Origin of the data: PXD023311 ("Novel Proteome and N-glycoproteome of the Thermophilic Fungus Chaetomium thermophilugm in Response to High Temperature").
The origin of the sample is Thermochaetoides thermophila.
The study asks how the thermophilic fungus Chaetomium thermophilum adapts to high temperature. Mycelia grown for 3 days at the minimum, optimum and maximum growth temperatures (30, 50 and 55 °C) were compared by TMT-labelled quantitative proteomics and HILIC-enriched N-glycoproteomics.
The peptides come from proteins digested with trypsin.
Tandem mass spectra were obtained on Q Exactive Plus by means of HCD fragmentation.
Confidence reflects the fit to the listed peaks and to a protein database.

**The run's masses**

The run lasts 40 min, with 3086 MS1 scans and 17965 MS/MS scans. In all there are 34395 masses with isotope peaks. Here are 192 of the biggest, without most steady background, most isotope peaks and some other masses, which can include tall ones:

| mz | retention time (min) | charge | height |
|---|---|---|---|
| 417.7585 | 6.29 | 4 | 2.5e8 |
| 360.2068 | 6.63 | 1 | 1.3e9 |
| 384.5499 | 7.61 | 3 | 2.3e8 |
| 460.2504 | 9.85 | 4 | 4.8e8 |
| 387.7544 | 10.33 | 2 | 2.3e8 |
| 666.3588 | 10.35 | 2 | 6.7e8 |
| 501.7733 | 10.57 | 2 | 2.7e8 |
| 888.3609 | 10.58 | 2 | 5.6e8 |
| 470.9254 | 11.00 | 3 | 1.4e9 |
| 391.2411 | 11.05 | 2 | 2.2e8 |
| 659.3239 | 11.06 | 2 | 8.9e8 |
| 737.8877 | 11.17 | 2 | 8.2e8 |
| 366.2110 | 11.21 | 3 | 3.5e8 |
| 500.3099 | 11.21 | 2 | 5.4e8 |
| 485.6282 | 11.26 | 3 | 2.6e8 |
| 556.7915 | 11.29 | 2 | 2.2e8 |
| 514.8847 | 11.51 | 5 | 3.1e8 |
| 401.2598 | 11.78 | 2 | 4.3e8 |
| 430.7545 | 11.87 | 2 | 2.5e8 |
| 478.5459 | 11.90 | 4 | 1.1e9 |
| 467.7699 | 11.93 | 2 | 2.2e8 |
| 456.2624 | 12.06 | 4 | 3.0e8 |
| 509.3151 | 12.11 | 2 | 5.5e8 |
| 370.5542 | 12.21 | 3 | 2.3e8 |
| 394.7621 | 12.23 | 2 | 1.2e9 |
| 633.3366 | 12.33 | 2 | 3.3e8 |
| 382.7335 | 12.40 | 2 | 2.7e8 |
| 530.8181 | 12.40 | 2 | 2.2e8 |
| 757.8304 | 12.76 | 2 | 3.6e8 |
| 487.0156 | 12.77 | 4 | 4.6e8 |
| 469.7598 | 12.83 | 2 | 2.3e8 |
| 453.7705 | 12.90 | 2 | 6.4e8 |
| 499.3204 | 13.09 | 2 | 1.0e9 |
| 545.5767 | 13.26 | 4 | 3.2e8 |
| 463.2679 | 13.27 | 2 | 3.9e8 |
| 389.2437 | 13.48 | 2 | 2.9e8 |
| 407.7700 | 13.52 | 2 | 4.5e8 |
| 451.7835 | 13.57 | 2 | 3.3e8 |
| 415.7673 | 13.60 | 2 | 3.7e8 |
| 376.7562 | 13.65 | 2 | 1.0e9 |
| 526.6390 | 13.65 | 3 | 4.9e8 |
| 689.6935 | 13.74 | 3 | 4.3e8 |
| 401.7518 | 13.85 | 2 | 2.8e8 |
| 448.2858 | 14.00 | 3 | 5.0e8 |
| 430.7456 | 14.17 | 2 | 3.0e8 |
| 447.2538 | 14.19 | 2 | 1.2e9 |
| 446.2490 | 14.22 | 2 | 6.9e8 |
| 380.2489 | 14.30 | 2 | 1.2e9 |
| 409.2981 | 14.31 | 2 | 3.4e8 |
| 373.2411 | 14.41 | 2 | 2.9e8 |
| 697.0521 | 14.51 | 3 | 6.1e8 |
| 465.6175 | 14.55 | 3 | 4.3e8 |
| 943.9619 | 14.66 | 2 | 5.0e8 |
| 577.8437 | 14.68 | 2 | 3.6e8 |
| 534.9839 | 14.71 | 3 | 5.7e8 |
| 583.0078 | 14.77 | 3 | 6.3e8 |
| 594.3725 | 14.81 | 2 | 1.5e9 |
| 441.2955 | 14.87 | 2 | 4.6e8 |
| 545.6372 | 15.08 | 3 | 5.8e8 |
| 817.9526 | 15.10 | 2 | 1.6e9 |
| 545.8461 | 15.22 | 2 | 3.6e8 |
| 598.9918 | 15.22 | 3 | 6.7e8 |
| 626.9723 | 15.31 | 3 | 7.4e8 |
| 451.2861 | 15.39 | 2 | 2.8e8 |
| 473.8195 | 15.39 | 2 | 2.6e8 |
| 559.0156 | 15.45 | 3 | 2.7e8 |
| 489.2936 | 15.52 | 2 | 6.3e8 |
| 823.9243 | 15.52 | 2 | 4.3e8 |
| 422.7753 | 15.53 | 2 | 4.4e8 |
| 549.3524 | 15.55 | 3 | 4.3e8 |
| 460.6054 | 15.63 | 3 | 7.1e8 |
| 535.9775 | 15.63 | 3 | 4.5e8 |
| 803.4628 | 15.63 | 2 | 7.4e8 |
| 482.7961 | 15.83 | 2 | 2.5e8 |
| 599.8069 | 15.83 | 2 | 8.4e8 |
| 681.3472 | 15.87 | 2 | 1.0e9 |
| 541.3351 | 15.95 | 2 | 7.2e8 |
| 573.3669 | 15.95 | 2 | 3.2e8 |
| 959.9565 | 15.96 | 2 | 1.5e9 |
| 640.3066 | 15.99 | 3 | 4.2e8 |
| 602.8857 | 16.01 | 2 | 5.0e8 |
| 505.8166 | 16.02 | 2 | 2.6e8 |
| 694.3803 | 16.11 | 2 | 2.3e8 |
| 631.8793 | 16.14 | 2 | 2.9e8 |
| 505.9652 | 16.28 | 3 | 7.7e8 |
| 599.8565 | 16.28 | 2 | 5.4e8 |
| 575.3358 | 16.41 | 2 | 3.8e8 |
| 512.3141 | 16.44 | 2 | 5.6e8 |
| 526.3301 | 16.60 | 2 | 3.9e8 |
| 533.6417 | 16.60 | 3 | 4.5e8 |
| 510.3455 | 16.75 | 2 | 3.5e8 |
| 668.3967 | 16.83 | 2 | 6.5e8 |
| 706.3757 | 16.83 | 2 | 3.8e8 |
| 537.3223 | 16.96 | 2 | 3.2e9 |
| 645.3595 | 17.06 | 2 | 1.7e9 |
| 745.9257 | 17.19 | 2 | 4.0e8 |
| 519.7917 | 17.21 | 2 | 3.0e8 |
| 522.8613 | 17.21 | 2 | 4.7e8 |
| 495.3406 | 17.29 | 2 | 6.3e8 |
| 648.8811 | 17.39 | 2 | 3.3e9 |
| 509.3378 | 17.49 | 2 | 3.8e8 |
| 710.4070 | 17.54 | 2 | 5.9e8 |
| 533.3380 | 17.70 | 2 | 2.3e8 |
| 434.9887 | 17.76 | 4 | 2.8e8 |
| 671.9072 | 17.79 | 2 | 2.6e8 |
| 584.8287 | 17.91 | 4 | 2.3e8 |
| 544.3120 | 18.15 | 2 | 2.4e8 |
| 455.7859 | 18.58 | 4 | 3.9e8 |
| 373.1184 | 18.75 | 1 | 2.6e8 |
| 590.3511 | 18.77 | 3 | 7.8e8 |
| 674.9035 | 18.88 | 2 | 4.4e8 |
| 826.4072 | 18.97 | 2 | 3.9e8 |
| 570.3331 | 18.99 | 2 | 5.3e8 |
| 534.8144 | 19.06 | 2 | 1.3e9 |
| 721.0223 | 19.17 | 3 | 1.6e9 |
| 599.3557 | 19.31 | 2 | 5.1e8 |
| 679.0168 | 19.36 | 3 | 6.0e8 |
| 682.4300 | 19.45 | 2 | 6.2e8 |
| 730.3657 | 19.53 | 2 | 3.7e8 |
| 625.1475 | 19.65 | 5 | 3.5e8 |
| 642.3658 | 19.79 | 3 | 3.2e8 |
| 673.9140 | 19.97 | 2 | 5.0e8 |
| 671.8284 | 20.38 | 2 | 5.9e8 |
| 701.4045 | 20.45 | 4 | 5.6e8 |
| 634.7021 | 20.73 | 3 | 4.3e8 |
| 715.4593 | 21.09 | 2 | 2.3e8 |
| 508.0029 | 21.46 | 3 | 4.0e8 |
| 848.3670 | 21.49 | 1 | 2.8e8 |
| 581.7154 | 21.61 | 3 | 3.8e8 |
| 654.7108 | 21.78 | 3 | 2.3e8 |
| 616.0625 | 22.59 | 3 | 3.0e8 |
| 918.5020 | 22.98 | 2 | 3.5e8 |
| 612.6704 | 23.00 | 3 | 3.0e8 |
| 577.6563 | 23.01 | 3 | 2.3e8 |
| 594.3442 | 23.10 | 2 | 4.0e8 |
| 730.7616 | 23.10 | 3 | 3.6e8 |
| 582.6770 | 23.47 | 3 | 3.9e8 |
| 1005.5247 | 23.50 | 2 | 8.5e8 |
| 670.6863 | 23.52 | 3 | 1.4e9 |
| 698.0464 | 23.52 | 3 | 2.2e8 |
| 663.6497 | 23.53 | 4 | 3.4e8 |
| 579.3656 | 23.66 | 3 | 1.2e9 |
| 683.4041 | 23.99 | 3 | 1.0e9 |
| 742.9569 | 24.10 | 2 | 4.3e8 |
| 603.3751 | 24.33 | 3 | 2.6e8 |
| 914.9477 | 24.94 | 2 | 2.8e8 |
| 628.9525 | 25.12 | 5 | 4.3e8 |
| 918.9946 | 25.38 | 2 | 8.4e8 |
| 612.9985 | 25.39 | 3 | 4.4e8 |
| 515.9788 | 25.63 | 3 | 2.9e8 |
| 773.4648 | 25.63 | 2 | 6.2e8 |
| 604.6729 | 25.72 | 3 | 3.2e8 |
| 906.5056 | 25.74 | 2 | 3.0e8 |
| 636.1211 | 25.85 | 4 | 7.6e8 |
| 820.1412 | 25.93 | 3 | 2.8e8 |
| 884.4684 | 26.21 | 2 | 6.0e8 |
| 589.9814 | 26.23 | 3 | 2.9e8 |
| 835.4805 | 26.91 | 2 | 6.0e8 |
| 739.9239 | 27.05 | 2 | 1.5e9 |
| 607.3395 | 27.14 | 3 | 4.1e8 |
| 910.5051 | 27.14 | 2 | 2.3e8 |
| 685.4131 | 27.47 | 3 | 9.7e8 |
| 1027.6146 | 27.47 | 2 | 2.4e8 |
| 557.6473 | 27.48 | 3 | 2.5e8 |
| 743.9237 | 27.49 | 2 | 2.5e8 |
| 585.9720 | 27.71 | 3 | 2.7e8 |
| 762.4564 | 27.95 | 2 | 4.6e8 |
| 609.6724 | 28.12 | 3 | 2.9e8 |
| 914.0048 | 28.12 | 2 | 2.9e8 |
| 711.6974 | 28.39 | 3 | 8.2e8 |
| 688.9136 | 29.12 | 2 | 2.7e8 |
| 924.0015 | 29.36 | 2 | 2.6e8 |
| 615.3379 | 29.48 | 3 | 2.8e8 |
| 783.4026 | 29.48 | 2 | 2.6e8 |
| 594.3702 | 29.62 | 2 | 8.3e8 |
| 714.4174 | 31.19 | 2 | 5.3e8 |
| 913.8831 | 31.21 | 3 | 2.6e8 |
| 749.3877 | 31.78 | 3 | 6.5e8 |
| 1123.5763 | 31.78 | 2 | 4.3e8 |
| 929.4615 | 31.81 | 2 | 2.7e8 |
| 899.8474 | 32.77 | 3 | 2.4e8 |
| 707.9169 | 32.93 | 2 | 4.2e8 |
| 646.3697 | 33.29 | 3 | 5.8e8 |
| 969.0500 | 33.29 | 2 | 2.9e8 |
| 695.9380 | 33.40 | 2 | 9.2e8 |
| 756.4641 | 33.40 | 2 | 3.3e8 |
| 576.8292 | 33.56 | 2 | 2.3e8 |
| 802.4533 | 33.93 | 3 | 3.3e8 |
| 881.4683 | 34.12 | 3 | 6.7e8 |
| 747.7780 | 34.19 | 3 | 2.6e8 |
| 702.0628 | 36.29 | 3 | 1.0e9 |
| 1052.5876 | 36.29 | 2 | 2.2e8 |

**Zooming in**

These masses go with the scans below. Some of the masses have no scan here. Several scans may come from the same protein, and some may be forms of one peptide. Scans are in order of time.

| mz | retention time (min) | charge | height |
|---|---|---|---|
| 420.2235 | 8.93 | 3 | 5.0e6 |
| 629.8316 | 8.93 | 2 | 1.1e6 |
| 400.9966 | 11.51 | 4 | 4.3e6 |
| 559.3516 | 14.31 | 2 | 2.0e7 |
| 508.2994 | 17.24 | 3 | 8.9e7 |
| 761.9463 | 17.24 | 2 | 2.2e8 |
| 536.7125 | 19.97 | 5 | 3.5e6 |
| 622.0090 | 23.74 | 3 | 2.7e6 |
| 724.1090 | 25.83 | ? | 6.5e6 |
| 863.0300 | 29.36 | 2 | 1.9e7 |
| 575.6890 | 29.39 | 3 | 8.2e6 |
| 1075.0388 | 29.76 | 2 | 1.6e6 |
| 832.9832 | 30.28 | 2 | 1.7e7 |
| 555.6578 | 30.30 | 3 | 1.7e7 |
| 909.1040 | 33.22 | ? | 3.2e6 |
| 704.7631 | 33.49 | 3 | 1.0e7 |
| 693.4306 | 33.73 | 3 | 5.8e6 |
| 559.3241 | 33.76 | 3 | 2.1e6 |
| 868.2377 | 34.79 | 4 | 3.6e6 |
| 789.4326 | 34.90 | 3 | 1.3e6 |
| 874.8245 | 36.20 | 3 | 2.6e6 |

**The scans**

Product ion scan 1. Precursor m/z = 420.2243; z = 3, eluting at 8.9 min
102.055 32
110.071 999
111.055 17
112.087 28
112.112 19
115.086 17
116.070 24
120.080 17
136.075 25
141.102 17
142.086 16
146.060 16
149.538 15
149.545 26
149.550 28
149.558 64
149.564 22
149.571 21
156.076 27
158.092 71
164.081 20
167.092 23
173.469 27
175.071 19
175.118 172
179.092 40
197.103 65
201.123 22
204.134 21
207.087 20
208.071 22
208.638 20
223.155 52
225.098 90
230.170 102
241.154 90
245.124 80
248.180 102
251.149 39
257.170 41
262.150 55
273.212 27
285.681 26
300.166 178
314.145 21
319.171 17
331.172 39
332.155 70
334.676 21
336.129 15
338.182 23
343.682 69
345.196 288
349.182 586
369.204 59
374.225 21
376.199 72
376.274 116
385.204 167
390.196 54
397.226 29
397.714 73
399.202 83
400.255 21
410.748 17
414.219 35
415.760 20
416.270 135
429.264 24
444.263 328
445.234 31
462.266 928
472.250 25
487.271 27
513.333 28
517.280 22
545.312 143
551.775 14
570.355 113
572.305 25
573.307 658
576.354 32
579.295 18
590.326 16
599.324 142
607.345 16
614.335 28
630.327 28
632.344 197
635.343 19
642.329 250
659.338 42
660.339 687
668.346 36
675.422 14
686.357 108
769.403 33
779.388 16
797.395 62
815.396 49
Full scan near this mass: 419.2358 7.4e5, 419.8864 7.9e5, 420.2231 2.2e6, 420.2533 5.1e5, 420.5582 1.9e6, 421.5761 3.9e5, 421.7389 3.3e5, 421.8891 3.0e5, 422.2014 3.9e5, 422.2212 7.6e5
Top candidate: [TMT6plex]-DVESHLSSR [very strong]
Peaks accounted for: 102.055 -> imm. E, 110.071 -> imm. H, 112.087 -> imm. R-NH3, 158.092 -> y1-NH3, 175.071 -> internal SS, 175.118 -> y1, 197.103 -> internal SH-CO, 201.123 -> internal LS, 207.087 -> internal SH-H2O, 223.155 -> internal HL-CO, 225.098 -> internal SH, 230.170 -> tag ion, 245.124 -> y2-NH3, 251.149 -> internal HL, 262.150 -> y2, 300.166 -> y5++, 331.172 -> y3-H2O, 332.155 -> y3-NH3, 334.676 -> y6-H2O++, 338.182 -> internal SHL, 343.682 -> y6++, 345.196 -> b1, 349.182 -> y3, 390.196 -> b5-H2O++, 399.202 -> b5++, 414.219 -> precursor-H2O+++, 416.270 -> a2, 444.263 -> b2, 462.266 -> y4, 545.312 -> a3, 573.307 -> b3, 599.324 -> y5, 632.344 -> a4, 642.329 -> b4-H2O, 660.339 -> b4, 668.346 -> y6-H2O, 686.357 -> y6, 769.403 -> a5, 779.388 -> b5-H2O, 797.395 -> b5, 815.396 -> y7

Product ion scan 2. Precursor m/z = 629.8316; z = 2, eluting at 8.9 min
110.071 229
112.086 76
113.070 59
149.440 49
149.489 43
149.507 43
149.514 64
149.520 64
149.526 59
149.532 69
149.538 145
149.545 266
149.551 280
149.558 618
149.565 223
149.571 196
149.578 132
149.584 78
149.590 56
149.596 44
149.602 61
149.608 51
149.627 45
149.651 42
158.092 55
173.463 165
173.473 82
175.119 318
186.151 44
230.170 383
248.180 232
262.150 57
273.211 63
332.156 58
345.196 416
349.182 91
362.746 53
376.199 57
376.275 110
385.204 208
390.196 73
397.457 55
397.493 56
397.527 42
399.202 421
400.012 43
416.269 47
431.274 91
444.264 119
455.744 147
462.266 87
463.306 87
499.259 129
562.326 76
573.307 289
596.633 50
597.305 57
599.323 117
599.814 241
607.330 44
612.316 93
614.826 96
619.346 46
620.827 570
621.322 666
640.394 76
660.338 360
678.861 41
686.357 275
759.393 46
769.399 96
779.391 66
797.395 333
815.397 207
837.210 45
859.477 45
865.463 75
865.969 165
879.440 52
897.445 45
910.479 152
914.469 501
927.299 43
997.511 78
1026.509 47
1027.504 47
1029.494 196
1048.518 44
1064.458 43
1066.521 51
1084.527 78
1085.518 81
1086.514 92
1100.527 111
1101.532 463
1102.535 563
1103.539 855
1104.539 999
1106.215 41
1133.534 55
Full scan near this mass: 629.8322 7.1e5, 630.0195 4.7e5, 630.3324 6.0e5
Same neutral mass as scan 1, in a different charge state and at about the same time. The peaks in common include that scan's b5++, y1, y2, y3, y4, y5, y6 and y7.
Top candidate: [TMT6plex]-DVESHLSSR [very strong]
Peaks accounted for: 110.071 -> imm. H, 112.086 -> imm. R-NH3, 158.092 -> y1-NH3, 175.119 -> y1, 230.170 -> tag ion, 262.150 -> y2, 332.156 -> y3-NH3, 345.196 -> b1, 349.182 -> y3, 390.196 -> b5-H2O++, 399.202 -> b5++, 416.269 -> a2, 444.264 -> b2, 455.744 -> b6++, 462.266 -> y4, 499.259 -> b7++, 573.307 -> b3, 599.323 -> y5, 620.827 -> precursor-H2O++, 621.322 -> precursor-NH3++, 660.338 -> b4, 686.357 -> y6, 769.399 -> a5, 779.391 -> b5-H2O, 797.395 -> b5, 815.397 -> y7, 897.445 -> y8-NH3, 910.479 -> b6, 914.469 -> y8, 997.511 -> b7

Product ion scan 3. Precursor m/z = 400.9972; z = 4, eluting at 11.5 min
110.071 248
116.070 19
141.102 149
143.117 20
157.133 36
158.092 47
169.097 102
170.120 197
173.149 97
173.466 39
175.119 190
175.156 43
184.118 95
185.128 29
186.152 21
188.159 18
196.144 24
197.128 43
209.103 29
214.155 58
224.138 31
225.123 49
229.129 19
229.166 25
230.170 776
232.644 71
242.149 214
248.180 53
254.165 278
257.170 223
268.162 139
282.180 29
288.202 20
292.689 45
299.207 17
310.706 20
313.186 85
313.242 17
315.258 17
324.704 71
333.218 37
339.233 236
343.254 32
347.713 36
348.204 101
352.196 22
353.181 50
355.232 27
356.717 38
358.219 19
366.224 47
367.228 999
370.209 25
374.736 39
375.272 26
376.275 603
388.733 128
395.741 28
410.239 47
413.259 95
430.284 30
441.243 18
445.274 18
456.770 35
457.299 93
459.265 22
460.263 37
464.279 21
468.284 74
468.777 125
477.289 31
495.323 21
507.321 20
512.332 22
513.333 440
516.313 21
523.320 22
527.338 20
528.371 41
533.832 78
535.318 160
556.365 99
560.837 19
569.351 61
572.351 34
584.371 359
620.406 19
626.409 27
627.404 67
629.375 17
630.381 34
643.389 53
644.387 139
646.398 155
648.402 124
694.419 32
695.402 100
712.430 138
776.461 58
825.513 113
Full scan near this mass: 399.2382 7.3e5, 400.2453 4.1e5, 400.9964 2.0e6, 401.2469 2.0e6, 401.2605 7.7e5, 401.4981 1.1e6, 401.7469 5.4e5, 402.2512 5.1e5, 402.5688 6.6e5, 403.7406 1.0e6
Top candidate: [TMT6plex]-HPALQLQAHK[TMT6plex] [very strong]
Peaks accounted for: 110.071 -> imm. H, 141.102 -> internal PA-CO, 157.133 -> internal AL-CO, 169.097 -> internal PA, 184.118 -> b1++, 185.128 -> internal AL, 209.103 -> internal AH, 214.155 -> internal LQ-CO, 230.170 -> tag ion, 232.644 -> b2++, 242.149 -> internal LQ, 257.170 -> y2++, 268.162 -> b3++, 282.180 -> internal PAL, 292.689 -> y3++, 313.186 -> internal ALQ, 324.704 -> b4++, 339.233 -> a1, 348.204 -> y4-NH3++, 355.232 -> internal LQL, 356.717 -> y4++, 367.228 -> b1, 370.209 -> internal QLQ, 376.275 -> y1, 388.733 -> b5++, 410.239 -> internal PALQ, 413.259 -> y5++, 441.243 -> internal QLQA, 445.274 -> b6++, 464.279 -> b2, 468.777 -> y6-NH3++, 477.289 -> y6++, 495.323 -> y2-H2O, 507.321 -> a3, 513.333 -> y2, 523.320 -> internal PALQL, 533.832 -> y7++, 535.318 -> b3, 560.837 -> y8-NH3++, 569.351 -> y8++, 584.371 -> y3, 620.406 -> a4, 648.402 -> b4, 694.419 -> y4-H2O, 695.402 -> y4-NH3, 712.430 -> y4, 776.461 -> b5, 825.513 -> y5

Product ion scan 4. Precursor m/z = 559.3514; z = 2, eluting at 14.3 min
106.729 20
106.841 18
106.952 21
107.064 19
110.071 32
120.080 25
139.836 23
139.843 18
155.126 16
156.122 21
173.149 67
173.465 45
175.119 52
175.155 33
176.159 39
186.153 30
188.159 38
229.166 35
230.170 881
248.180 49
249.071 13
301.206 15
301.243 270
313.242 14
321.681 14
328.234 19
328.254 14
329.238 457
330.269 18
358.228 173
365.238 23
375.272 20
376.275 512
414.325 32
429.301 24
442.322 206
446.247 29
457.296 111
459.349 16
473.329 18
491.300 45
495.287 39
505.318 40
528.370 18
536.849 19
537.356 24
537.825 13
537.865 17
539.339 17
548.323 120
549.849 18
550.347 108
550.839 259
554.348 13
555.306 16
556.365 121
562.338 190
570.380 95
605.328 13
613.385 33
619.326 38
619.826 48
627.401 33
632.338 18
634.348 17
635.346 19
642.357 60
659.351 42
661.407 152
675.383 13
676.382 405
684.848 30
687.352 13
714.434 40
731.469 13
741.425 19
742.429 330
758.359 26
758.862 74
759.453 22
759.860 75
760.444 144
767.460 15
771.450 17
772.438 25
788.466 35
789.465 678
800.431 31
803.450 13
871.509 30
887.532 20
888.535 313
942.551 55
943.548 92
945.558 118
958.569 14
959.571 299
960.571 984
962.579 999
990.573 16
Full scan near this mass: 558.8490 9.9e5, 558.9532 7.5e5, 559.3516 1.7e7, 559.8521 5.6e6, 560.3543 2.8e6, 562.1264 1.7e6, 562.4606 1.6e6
Top candidate: [TMT6plex]-VIGGADK[TMT6plex] [weak]
Peaks accounted for: 230.170 -> tag ion, 301.243 -> a1, 329.238 -> b1, 376.275 -> y1, 414.325 -> a2, 442.322 -> b2, 491.300 -> y2, 528.370 -> a4, 550.347 -> precursor-H2O++, 550.839 -> precursor-NH3++, 556.365 -> b4, 562.338 -> y3, 627.401 -> b5, 659.351 -> y5-NH3, 676.382 -> y5, 714.434 -> a6, 742.429 -> b6, 771.450 -> y6-H2O, 772.438 -> y6-NH3, 789.465 -> y6

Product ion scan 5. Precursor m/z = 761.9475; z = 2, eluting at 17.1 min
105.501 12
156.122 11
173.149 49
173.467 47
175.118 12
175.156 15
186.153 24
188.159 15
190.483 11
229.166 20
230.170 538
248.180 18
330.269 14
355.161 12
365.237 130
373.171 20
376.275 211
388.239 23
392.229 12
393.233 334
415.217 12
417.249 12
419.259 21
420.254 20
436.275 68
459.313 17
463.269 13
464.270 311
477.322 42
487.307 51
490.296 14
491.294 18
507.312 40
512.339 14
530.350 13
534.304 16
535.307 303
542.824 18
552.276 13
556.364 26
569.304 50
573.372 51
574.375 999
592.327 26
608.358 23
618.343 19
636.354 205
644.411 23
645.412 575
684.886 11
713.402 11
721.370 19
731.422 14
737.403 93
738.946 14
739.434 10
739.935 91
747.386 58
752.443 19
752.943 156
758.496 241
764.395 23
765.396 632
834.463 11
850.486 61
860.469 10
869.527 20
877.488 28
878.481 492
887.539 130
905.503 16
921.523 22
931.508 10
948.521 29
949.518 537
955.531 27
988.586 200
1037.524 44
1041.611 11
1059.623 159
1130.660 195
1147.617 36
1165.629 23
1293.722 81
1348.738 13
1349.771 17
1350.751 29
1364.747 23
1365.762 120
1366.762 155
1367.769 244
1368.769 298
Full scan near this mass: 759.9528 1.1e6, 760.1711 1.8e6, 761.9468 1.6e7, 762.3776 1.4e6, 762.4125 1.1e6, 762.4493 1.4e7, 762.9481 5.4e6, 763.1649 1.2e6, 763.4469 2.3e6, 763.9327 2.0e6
Top candidate: [TMT6plex]-YAATEIAPTK[TMT6plex] [very strong]
Peaks accounted for: 230.170 -> tag ion, 365.237 -> a1, 373.171 -> internal AATE, 376.275 -> y1, 393.233 -> b1, 415.217 -> internal ATEI, 436.275 -> a2, 459.313 -> y2-H2O, 464.270 -> b2, 477.322 -> y2, 507.312 -> a3, 535.307 -> b3, 556.364 -> y3-H2O, 574.375 -> y3, 608.358 -> a4, 618.343 -> b4-H2O, 636.354 -> b4, 645.412 -> y4, 737.403 -> a5, 747.386 -> b5-H2O, 752.943 -> precursor-H2O++, 758.496 -> y5, 765.396 -> b5, 850.486 -> a6, 860.469 -> b6-H2O, 869.527 -> y6-H2O, 878.481 -> b6, 887.539 -> y6, 921.523 -> a7, 931.508 -> b7-H2O, 949.518 -> b7, 988.586 -> y7, 1041.611 -> y8-H2O, 1059.623 -> y8, 1130.660 -> y9, 1147.617 -> b9
Probably co-isolated: [TMT6plex]-SAVPEIEPPAER (2+, m/z 762.42): 175.118 -> y1, 388.239 -> b2, 487.307 -> b3, 569.304 -> y5, 713.402 -> b5, 955.531 -> b7, 1037.524 -> y9

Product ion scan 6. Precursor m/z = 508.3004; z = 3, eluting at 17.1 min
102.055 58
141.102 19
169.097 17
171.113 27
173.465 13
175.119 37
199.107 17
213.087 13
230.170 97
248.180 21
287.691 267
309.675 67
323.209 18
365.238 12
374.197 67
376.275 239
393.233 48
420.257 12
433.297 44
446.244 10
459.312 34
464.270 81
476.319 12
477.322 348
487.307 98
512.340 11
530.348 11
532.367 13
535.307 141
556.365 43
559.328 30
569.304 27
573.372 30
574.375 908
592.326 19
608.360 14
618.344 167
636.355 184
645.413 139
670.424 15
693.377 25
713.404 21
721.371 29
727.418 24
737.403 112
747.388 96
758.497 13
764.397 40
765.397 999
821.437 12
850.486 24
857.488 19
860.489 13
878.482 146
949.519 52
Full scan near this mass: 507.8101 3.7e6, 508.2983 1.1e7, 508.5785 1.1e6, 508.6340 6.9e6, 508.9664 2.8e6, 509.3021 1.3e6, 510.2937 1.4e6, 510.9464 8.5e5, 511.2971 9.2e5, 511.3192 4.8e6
Same neutral mass as scan 5, at another charge and at about the same time. The peaks in common include scan 5's b5, b6, b7, y1, y2, y3, y4 and y5.
Top candidate: [TMT6plex]-YAATEIAPTK[TMT6plex] [very strong]
Peaks accounted for: 102.055 -> imm. E, 141.102 -> internal AP-CO, 169.097 -> internal AP, 171.113 -> internal PT-CO, 199.107 -> internal PT, 230.170 -> tag ion, 287.691 -> y3++, 323.209 -> y4++, 365.238 -> a1, 376.275 -> y1, 393.233 -> b1, 459.312 -> y2-H2O, 464.270 -> b2, 477.322 -> y2, 535.307 -> b3, 556.365 -> y3-H2O, 574.375 -> y3, 608.360 -> a4, 618.344 -> b4-H2O, 636.355 -> b4, 645.413 -> y4, 737.403 -> a5, 747.388 -> b5-H2O, 758.497 -> y5, 765.397 -> b5, 850.486 -> a6, 878.482 -> b6, 949.519 -> b7

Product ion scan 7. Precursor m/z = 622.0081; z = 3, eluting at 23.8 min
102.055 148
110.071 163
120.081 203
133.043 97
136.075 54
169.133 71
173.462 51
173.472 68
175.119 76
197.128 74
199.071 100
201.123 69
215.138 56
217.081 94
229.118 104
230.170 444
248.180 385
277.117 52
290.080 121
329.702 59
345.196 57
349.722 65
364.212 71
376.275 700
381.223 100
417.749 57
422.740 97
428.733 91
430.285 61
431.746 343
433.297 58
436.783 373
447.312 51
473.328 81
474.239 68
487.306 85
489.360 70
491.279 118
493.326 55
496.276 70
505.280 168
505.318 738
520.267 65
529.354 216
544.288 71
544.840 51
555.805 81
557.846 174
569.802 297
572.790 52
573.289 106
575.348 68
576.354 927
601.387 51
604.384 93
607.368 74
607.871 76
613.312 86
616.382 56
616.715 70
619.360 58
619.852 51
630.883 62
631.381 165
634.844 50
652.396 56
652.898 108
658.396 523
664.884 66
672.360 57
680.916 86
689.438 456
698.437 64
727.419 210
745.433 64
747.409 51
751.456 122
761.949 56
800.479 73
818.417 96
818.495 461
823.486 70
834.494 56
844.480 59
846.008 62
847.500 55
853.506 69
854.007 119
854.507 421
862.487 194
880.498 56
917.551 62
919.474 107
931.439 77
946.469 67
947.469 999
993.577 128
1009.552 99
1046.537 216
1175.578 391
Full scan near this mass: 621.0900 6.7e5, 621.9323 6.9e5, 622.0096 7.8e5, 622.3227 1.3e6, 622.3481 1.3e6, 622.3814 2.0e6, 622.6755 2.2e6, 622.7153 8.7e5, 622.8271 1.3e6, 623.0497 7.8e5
Top candidate: [TMT6plex]-VTVEC[Carbamidomethyl]EVEIAEK[TMT6plex] [very strong]
Peaks accounted for: 102.055 -> imm. E, 133.043 -> imm. C(cam), 201.123 -> internal TV, 229.118 -> internal VE, 230.170 -> tag ion, 290.080 -> internal EC[Carbamidomethyl], 376.275 -> y1, 430.285 -> b2, 487.306 -> y2-H2O, 505.318 -> y2, 529.354 -> b3, 576.354 -> y3, 658.396 -> b4, 689.438 -> y4, 917.551 -> y6, 919.474 -> a6, 947.469 -> b6, 1046.537 -> b7, 1175.578 -> b8

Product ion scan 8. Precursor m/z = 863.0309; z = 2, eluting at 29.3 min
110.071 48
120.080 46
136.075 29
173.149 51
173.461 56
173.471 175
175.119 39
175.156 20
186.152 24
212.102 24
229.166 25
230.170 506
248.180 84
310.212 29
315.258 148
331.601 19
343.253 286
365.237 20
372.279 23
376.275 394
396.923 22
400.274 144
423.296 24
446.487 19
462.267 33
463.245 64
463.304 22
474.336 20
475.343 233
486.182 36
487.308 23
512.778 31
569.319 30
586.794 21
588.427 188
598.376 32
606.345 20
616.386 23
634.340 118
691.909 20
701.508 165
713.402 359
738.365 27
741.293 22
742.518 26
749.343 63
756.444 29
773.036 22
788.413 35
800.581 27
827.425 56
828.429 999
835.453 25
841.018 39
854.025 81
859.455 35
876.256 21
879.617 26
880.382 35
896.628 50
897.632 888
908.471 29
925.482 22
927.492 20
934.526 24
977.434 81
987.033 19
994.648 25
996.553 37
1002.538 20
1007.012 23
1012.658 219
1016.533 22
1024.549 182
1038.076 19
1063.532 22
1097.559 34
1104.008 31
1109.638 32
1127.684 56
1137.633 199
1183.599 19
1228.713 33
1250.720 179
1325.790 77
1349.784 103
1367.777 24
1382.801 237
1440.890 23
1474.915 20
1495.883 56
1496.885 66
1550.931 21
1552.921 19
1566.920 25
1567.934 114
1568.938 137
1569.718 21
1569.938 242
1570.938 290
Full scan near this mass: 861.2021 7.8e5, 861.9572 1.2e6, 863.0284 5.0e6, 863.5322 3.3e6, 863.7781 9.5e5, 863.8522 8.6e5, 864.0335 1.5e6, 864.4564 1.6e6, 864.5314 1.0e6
Top candidate: [TMT6plex]-LGPTDDPVLLVK[TMT6plex] [very strong]
Peaks accounted for: 230.170 -> tag ion, 310.212 -> internal PVL, 315.258 -> a1, 343.253 -> b1, 372.279 -> a2, 376.275 -> y1, 400.274 -> b2, 423.296 -> internal PVLL, 475.343 -> y2, 588.427 -> y3, 598.376 -> b4, 691.909 -> y11++, 701.508 -> y4, 713.402 -> b5, 800.581 -> y5, 828.429 -> b6, 854.025 -> precursor-H2O++, 897.632 -> y6, 925.482 -> b7, 994.648 -> y7-H2O, 996.553 -> a8, 1012.658 -> y7, 1024.549 -> b8, 1109.638 -> a9, 1127.684 -> y8, 1137.633 -> b9, 1250.720 -> b10, 1325.790 -> y10, 1349.784 -> b11, 1382.801 -> y11

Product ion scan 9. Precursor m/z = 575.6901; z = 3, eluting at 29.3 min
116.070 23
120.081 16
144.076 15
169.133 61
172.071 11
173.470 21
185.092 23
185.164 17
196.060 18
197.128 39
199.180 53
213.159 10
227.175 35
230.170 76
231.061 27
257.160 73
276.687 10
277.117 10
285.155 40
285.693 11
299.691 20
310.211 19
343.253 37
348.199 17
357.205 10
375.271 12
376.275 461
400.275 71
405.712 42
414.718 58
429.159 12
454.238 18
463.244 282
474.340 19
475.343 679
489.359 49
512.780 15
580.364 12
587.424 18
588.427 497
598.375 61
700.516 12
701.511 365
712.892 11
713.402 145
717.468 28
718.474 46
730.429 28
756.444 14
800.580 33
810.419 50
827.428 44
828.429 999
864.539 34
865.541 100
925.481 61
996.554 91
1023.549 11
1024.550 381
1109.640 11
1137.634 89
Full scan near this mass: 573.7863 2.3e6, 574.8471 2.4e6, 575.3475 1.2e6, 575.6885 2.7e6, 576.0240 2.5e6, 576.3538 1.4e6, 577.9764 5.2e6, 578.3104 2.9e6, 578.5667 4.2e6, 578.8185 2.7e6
The same neutral mass as scan 8, at another charge and at about the same time. Shared peaks include that scan's b7, b8, b9, y1, y2, y3, y4 and y5.
Top candidate: [TMT6plex]-LGPTDDPVLLVK[TMT6plex] [very strong]
Peaks accounted for: 169.133 -> internal PV-CO, 185.164 -> internal VL-CO, 197.128 -> internal PV, 199.180 -> internal LL-CO, 213.159 -> internal VL, 227.175 -> internal LL, 230.170 -> tag ion, 231.061 -> internal DD, 310.211 -> internal PVL, 343.253 -> b1, 376.275 -> y1, 400.275 -> b2, 429.159 -> internal PTDD, 475.343 -> y2, 580.364 -> b4-H2O, 588.427 -> y3, 598.375 -> b4, 701.511 -> y4, 713.402 -> b5, 800.580 -> y5, 810.419 -> b6-H2O, 828.429 -> b6, 925.481 -> b7, 996.554 -> a8, 1024.550 -> b8, 1109.640 -> a9, 1137.634 -> b9

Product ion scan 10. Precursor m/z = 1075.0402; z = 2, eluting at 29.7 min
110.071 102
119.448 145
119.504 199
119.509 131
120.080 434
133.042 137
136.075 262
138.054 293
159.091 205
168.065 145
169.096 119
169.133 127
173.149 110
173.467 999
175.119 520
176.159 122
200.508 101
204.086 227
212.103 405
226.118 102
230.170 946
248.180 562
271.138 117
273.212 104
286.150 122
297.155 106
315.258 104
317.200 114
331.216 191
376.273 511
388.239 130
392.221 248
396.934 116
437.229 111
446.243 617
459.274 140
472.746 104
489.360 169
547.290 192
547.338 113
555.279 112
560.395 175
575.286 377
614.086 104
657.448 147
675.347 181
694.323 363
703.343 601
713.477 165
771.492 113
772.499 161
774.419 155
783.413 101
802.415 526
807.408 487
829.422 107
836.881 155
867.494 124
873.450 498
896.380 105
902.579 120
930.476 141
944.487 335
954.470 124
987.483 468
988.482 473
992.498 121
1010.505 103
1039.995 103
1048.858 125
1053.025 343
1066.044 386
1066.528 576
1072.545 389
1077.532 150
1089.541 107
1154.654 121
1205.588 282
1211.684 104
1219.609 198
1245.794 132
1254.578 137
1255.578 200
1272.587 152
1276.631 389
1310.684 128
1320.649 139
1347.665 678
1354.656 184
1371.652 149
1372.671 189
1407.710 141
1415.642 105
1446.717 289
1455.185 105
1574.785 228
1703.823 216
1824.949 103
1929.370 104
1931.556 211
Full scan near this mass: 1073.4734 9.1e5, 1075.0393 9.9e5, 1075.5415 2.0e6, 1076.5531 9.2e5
Top candidate: [TMT6plex]-TDEQVAAQFTSYYLQR [very strong]
Peaks accounted for: 120.080 -> imm. F, 136.075 -> imm. Y, 175.119 -> y1, 230.170 -> tag ion, 271.138 -> internal AAQ, 286.150 -> y2-NH3, 331.216 -> b1, 446.243 -> b2, 547.290 -> a3, 575.286 -> b3, 675.347 -> a4, 703.343 -> b4, 774.419 -> a5, 802.415 -> b5, 829.422 -> y6, 873.450 -> b6, 930.476 -> y7, 944.487 -> b7, 1066.044 -> precursor-H2O++, 1066.528 -> precursor-NH3++, 1072.545 -> b8, 1077.532 -> y8, 1205.588 -> y9, 1219.609 -> b9, 1276.631 -> y10, 1320.649 -> b10, 1347.665 -> y11, 1407.710 -> b11, 1446.717 -> y12, 1574.785 -> y13, 1703.823 -> y14

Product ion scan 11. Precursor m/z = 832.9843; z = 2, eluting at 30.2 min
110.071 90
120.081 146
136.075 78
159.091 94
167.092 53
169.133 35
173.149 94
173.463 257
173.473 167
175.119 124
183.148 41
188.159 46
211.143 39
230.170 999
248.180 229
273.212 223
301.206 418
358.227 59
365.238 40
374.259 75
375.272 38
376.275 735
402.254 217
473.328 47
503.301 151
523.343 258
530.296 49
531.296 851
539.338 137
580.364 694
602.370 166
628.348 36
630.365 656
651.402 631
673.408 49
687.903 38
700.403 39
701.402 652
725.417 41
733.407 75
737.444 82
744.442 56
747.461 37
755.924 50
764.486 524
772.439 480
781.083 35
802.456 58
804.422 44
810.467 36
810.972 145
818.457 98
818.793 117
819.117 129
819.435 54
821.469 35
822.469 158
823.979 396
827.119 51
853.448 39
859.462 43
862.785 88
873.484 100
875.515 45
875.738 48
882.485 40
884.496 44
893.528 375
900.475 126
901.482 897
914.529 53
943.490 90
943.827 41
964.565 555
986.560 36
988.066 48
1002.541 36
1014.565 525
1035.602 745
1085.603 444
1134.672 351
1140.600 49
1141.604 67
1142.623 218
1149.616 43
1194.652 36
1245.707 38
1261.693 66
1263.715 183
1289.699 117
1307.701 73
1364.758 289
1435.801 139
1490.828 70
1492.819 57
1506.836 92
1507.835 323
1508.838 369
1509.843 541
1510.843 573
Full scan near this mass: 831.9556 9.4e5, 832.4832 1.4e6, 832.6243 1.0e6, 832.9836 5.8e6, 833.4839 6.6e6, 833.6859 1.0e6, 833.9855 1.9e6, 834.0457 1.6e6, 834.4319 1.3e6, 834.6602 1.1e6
Top candidate: [TMT6plex]-ATEVAAELAGFK[TMT6plex] [very strong]
Peaks accounted for: 120.081 -> imm. F, 230.170 -> tag ion, 273.212 -> a1, 301.206 -> b1, 374.259 -> a2, 376.275 -> y1, 402.254 -> b2, 503.301 -> a3, 523.343 -> y2, 531.296 -> b3, 580.364 -> y3, 602.370 -> a4, 630.365 -> b4, 651.402 -> y4, 673.408 -> a5, 701.402 -> b5, 744.442 -> a6, 747.461 -> y5-NH3, 764.486 -> y5, 772.439 -> b6, 823.979 -> precursor-H2O++, 873.484 -> a7, 875.515 -> y6-H2O, 893.528 -> y6, 901.482 -> b7, 964.565 -> y7, 1014.565 -> b8, 1035.602 -> y8, 1085.603 -> b9, 1134.672 -> y9, 1142.623 -> b10, 1245.707 -> y10-H2O, 1261.693 -> a11, 1263.715 -> y10, 1289.699 -> b11, 1364.758 -> y11

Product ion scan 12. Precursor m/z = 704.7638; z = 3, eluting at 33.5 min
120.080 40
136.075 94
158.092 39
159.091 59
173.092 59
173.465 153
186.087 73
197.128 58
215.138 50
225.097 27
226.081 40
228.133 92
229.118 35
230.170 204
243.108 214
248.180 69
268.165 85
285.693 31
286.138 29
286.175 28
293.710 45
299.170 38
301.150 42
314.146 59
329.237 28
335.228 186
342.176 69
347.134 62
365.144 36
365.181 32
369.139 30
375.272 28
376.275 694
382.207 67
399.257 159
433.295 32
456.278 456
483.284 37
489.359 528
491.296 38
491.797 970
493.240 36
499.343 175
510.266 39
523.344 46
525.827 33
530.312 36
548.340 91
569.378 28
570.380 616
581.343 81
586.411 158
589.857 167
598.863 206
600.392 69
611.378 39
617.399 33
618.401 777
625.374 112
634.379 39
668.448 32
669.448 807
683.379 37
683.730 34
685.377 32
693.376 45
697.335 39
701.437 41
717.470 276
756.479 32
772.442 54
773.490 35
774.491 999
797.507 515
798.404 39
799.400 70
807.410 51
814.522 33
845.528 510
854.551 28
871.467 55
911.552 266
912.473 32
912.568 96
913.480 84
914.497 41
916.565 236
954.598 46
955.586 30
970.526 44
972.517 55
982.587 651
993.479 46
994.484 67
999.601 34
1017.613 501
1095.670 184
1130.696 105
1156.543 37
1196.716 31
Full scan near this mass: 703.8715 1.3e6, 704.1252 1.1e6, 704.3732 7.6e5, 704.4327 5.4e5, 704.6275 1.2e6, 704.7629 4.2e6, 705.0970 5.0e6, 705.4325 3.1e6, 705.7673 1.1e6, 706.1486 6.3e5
Top candidate: [TMT6plex]-VGIAVQNAITAAGVELK[TMT6plex] [very strong]
Peaks accounted for: 158.092 -> internal NA-CO, 173.092 -> internal TA, 186.087 -> internal NA, 197.128 -> internal IT-H2O, 215.138 -> internal IT, 228.133 -> internal VQ, 229.118 -> internal VE, 230.170 -> tag ion, 243.108 -> internal QN, 268.165 -> internal AIT-H2O, 286.138 -> internal GVE, 286.175 -> internal AIT, 299.170 -> internal AVQ, 301.150 -> internal TAAG, 314.146 -> internal QNA, 329.237 -> b1, 342.176 -> internal VQN, 376.275 -> y1, 489.359 -> y2, 499.343 -> b3, 570.380 -> b4, 600.392 -> y3-H2O, 618.401 -> y3, 669.448 -> b5, 717.470 -> y4, 756.479 -> y5-H2O, 774.491 -> y5, 797.507 -> b6, 845.528 -> y6, 911.552 -> b7, 916.565 -> y7, 954.598 -> a8, 982.587 -> b8, 999.601 -> y8-H2O, 1017.613 -> y8, 1095.670 -> b9, 1130.696 -> y9, 1196.716 -> b10
Probably co-isolated: [TMT6plex]-GFNSATGEYVDM[Oxidation]IQAGILDPLK[TMT6plex] (4+, m/z 704.12): 586.411 -> y3, 701.437 -> y4, 814.522 -> y5, 993.479 -> b8, 1156.543 -> b9

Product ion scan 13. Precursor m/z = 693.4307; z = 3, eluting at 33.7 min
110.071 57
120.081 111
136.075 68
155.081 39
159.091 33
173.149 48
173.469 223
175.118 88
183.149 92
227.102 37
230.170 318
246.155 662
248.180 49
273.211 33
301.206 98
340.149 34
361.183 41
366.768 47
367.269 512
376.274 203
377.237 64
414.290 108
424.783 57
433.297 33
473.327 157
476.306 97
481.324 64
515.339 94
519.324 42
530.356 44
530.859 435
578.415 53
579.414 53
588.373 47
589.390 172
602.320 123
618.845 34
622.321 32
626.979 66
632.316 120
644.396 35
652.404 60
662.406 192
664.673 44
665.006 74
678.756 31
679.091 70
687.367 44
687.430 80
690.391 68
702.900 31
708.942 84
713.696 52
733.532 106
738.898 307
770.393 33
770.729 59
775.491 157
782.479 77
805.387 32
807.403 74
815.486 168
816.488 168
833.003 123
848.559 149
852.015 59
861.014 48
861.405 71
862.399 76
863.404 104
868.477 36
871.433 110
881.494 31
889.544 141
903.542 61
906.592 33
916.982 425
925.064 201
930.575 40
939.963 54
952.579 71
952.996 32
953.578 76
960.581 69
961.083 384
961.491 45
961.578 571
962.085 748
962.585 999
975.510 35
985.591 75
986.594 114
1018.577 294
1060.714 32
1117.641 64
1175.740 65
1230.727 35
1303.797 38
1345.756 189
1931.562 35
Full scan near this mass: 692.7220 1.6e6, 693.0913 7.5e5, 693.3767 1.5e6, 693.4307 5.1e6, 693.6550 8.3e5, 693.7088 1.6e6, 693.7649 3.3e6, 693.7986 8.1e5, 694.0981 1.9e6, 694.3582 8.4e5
Top candidate: [TMT6plex]-ALTFLQN[Deamidated]VIDK[TMT6plex]K[TMT6plex] [very strong]
Peaks accounted for: 120.081 -> imm. F, 230.170 -> tag ion, 273.211 -> a1, 301.206 -> b1, 367.269 -> y2++, 376.274 -> y1, 414.290 -> b2, 424.783 -> y3++, 481.324 -> y4++, 515.339 -> b3, 530.859 -> y5++, 588.373 -> y6++, 644.396 -> b4-H2O, 652.404 -> y7++, 662.406 -> b4, 687.430 -> precursor-H2O+++, 708.942 -> y8++, 733.532 -> y2, 775.491 -> b5, 782.479 -> y9++, 833.003 -> y10++, 848.559 -> y3, 852.015 -> b11++, 889.544 -> y11++, 903.542 -> b6, 1018.577 -> b7, 1060.714 -> y5, 1117.641 -> b8, 1175.740 -> y6, 1230.727 -> b9, 1303.797 -> y7, 1345.756 -> b10

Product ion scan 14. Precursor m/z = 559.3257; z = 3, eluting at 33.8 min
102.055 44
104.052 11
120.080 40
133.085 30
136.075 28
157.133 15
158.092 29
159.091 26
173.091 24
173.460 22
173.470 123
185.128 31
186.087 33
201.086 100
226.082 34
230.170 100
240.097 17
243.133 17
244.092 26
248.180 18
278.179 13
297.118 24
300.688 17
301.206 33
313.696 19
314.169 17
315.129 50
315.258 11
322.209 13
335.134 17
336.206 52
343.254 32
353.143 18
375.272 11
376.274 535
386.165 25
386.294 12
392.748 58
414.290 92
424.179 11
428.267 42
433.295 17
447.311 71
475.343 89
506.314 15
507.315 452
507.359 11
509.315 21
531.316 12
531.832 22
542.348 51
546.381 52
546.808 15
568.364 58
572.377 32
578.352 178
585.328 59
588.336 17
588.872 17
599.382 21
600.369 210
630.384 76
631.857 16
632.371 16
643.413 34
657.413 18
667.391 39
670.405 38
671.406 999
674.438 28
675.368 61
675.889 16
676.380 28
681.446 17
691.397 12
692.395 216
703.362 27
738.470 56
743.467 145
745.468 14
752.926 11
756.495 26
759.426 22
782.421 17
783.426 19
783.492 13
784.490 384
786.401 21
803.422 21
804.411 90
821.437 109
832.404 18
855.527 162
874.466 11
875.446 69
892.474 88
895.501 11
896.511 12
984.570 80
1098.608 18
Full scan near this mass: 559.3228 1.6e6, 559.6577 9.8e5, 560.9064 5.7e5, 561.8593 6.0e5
Top candidate: [TMT6plex]-ALWAIAENAMK[TMT6plex] [very strong]
Peaks accounted for: 102.055 -> imm. E, 104.052 -> imm. M, 157.133 -> internal AI-CO, 158.092 -> internal NA-CO, 159.091 -> imm. W, 173.091 -> internal AE-CO, 185.128 -> internal AI, 186.087 -> internal NA, 201.086 -> internal AE, 226.082 -> internal EN-H2O, 230.170 -> tag ion, 244.092 -> internal EN, 297.118 -> internal AEN-H2O, 301.206 -> b1, 314.169 -> internal IAE, 315.129 -> internal AEN, 376.274 -> y1, 386.165 -> internal AENA, 386.294 -> a2, 414.290 -> b2, 507.315 -> y2, 572.377 -> a3, 578.352 -> y3, 600.369 -> b3, 643.413 -> a4, 671.406 -> b4, 675.368 -> y4-NH3, 692.395 -> y4, 756.495 -> a5, 784.490 -> b5, 803.422 -> y5-H2O, 804.411 -> y5-NH3, 821.437 -> y5, 855.527 -> b6, 874.466 -> y6-H2O, 875.446 -> y6-NH3, 892.474 -> y6, 984.570 -> b7, 1098.608 -> b8

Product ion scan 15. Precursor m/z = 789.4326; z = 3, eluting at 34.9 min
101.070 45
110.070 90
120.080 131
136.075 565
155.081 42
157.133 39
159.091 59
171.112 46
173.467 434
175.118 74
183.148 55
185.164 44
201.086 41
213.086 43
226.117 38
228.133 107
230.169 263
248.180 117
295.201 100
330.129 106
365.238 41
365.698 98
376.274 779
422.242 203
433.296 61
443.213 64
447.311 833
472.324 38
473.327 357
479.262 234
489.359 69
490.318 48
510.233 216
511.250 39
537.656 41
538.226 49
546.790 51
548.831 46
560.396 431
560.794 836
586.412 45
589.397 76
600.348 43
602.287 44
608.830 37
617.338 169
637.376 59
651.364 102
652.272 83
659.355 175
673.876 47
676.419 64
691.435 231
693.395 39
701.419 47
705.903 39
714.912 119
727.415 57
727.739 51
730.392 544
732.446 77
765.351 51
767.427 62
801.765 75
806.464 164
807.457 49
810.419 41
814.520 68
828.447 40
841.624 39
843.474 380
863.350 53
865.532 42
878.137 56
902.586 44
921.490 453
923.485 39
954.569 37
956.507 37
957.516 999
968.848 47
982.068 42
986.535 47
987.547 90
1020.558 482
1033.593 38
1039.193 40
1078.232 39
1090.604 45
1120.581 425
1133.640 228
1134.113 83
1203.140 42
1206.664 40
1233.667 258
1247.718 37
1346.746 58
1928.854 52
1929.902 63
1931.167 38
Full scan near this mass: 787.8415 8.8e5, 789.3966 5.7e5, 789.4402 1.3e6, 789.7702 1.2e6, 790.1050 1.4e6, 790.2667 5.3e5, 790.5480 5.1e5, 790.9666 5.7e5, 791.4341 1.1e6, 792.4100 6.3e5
Top candidate: [TMT6plex]-SLGGDALNYLIVDDMIAK[TMT6plex] [strong]
Peaks accounted for: 136.075 -> imm. Y, 171.112 -> internal LG, 228.133 -> internal LN, 230.169 -> tag ion, 330.129 -> internal VDD, 376.274 -> y1, 443.213 -> internal IVDD, 447.311 -> y2, 560.396 -> y3, 659.355 -> b5, 691.435 -> y4, 730.392 -> b6, 806.464 -> y5, 843.474 -> b7, 921.490 -> y6, 957.516 -> b8, 1020.558 -> y7, 1120.581 -> b9, 1133.640 -> y8, 1233.667 -> b10, 1346.746 -> b11

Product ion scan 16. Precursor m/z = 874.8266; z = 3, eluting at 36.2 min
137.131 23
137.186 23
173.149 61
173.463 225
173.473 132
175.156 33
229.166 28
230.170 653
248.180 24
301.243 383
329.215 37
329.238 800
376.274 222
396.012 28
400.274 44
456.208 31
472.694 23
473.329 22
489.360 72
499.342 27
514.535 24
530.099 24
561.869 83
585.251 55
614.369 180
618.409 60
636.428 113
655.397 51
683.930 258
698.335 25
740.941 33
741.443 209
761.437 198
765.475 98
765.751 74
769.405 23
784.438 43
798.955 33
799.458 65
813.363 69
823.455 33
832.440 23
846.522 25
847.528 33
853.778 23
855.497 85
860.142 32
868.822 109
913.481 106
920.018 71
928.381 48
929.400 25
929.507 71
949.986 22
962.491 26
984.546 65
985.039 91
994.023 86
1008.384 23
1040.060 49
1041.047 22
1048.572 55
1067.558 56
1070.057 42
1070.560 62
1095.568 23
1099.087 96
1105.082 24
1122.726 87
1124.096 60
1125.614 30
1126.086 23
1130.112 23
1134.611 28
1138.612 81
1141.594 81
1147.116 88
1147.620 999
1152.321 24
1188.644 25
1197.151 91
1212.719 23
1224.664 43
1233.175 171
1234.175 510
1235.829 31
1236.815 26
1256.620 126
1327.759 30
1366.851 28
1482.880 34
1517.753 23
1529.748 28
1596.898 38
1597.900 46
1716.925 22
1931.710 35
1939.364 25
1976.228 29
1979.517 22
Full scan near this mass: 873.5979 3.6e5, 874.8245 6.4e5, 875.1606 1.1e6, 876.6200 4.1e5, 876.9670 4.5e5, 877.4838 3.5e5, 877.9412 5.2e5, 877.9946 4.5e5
Top candidate: [TMT6plex]-VPTQEEIDDMLK[TMT6plex]EFLK[TMT6plex] [very strong]
Peaks accounted for: 230.170 -> tag ion, 301.243 -> a1, 329.238 -> b1, 376.274 -> y1, 456.208 -> internal PTQE, 489.360 -> y2, 499.342 -> a3, 561.869 -> y5++, 585.251 -> internal PTQEE, 618.409 -> y6++, 636.428 -> y3, 655.397 -> b4, 683.930 -> y7++, 698.335 -> internal PTQEEI, 741.443 -> y8++, 765.475 -> y4, 784.438 -> b5, 798.955 -> y9++, 855.497 -> y10++, 868.822 -> precursor-H2O+++, 913.481 -> b6, 920.018 -> y11++, 929.507 -> b12++, 984.546 -> y12++, 985.039 -> y12++ isotope, 994.023 -> b13++, 1040.060 -> y13-NH3++, 1048.572 -> y13++, 1067.558 -> b14++, 1099.087 -> y14++, 1122.726 -> y5, 1124.096 -> b15++, 1138.612 -> y15-H2O++, 1141.594 -> b8, 1147.620 -> y15++, 1256.620 -> b9, 1366.851 -> y7, 1596.898 -> y9, 1597.900 -> y9 isotope

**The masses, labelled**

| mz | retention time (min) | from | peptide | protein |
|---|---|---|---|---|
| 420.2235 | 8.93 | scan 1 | [TMT6plex]-DVESHLSSR | Large ribosomal subunit protein uL22 (G0SGY1) |
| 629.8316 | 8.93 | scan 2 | [TMT6plex]-DVESHLSSR | Large ribosomal subunit protein uL22 (G0SGY1) |
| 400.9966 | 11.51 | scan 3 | [TMT6plex]-HPALQLQAHK[TMT6plex] | Heat shock protein 70-like protein (G0S1X9) |
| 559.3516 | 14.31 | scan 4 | [TMT6plex]-VIGGADK[TMT6plex] (only a guess) | Heat shock protein 70-like protein (G0S1X9), if the peptide is right |
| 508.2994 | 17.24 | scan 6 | [TMT6plex]-YAATEIAPTK[TMT6plex] | Large ribosomal subunit protein uL22 (G0SGY1) |
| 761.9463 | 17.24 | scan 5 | [TMT6plex]-YAATEIAPTK[TMT6plex] | Large ribosomal subunit protein uL22 (G0SGY1) |
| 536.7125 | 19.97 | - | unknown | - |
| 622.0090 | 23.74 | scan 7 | [TMT6plex]-VTVEC[Carbamidomethyl]EVEIAEK[TMT6plex] | Heat shock protein 70-like protein (G0S1X9) |
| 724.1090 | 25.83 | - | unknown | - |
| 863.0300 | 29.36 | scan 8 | [TMT6plex]-LGPTDDPVLLVK[TMT6plex] | Heat shock protein 70-like protein (G0S1X9) |
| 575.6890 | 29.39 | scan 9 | [TMT6plex]-LGPTDDPVLLVK[TMT6plex] | Heat shock protein 70-like protein (G0S1X9) |
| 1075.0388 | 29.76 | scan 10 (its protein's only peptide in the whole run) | [TMT6plex]-TDEQVAAQFTSYYLQR | Ribosome assembly protein 3 (G0SB47) (rests on one peptide) |
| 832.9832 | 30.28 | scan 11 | [TMT6plex]-ATEVAAELAGFK[TMT6plex] | Heat shock protein 70-like protein (G0S1X9) |
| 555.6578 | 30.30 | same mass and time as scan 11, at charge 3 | [TMT6plex]-ATEVAAELAGFK[TMT6plex] | Heat shock protein 70-like protein (G0S1X9) |
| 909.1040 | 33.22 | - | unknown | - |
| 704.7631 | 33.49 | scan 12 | [TMT6plex]-VGIAVQNAITAAGVELK[TMT6plex] | Heat shock protein 70-like protein (G0S1X9) |
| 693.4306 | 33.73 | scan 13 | [TMT6plex]-ALTFLQN[Deamidated]VIDK[TMT6plex]K[TMT6plex] | Large ribosomal subunit protein uL22 (G0SGY1) |
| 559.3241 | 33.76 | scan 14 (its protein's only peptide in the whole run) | [TMT6plex]-ALWAIAENAMK[TMT6plex] | Uncharacterized protein (G0RYC7) (rests on one peptide) |
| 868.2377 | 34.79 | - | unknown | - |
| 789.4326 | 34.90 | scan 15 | [TMT6plex]-SLGGDALNYLIVDDMIAK[TMT6plex] | Heat shock protein 70-like protein (G0S1X9) |
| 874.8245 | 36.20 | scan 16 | [TMT6plex]-VPTQEEIDDMLK[TMT6plex]EFLK[TMT6plex] | Heat shock protein 70-like protein (G0S1X9) |

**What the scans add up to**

- Scans 1, 2, 5, 6 and 13: 3 peptides of Large ribosomal subunit protein uL22 (CTHT_0067970, G0SGY1, Chaetomium thermophilum). These scans cover residues 4-13, 44-55 and 166-174 of its 187 residues.
- Scans 3, 7, 8, 9, 11, 12, 15 and 16: 7 peptides of Heat shock protein 70-like protein (CTHT_0015230, G0S1X9, Chaetomium thermophilum). These scans cover residues 123-132, 195-206, 284-301, 378-394, 571-582, 921-932 and 992-1007 of its 1037 residues. Scan 4 may belong here too.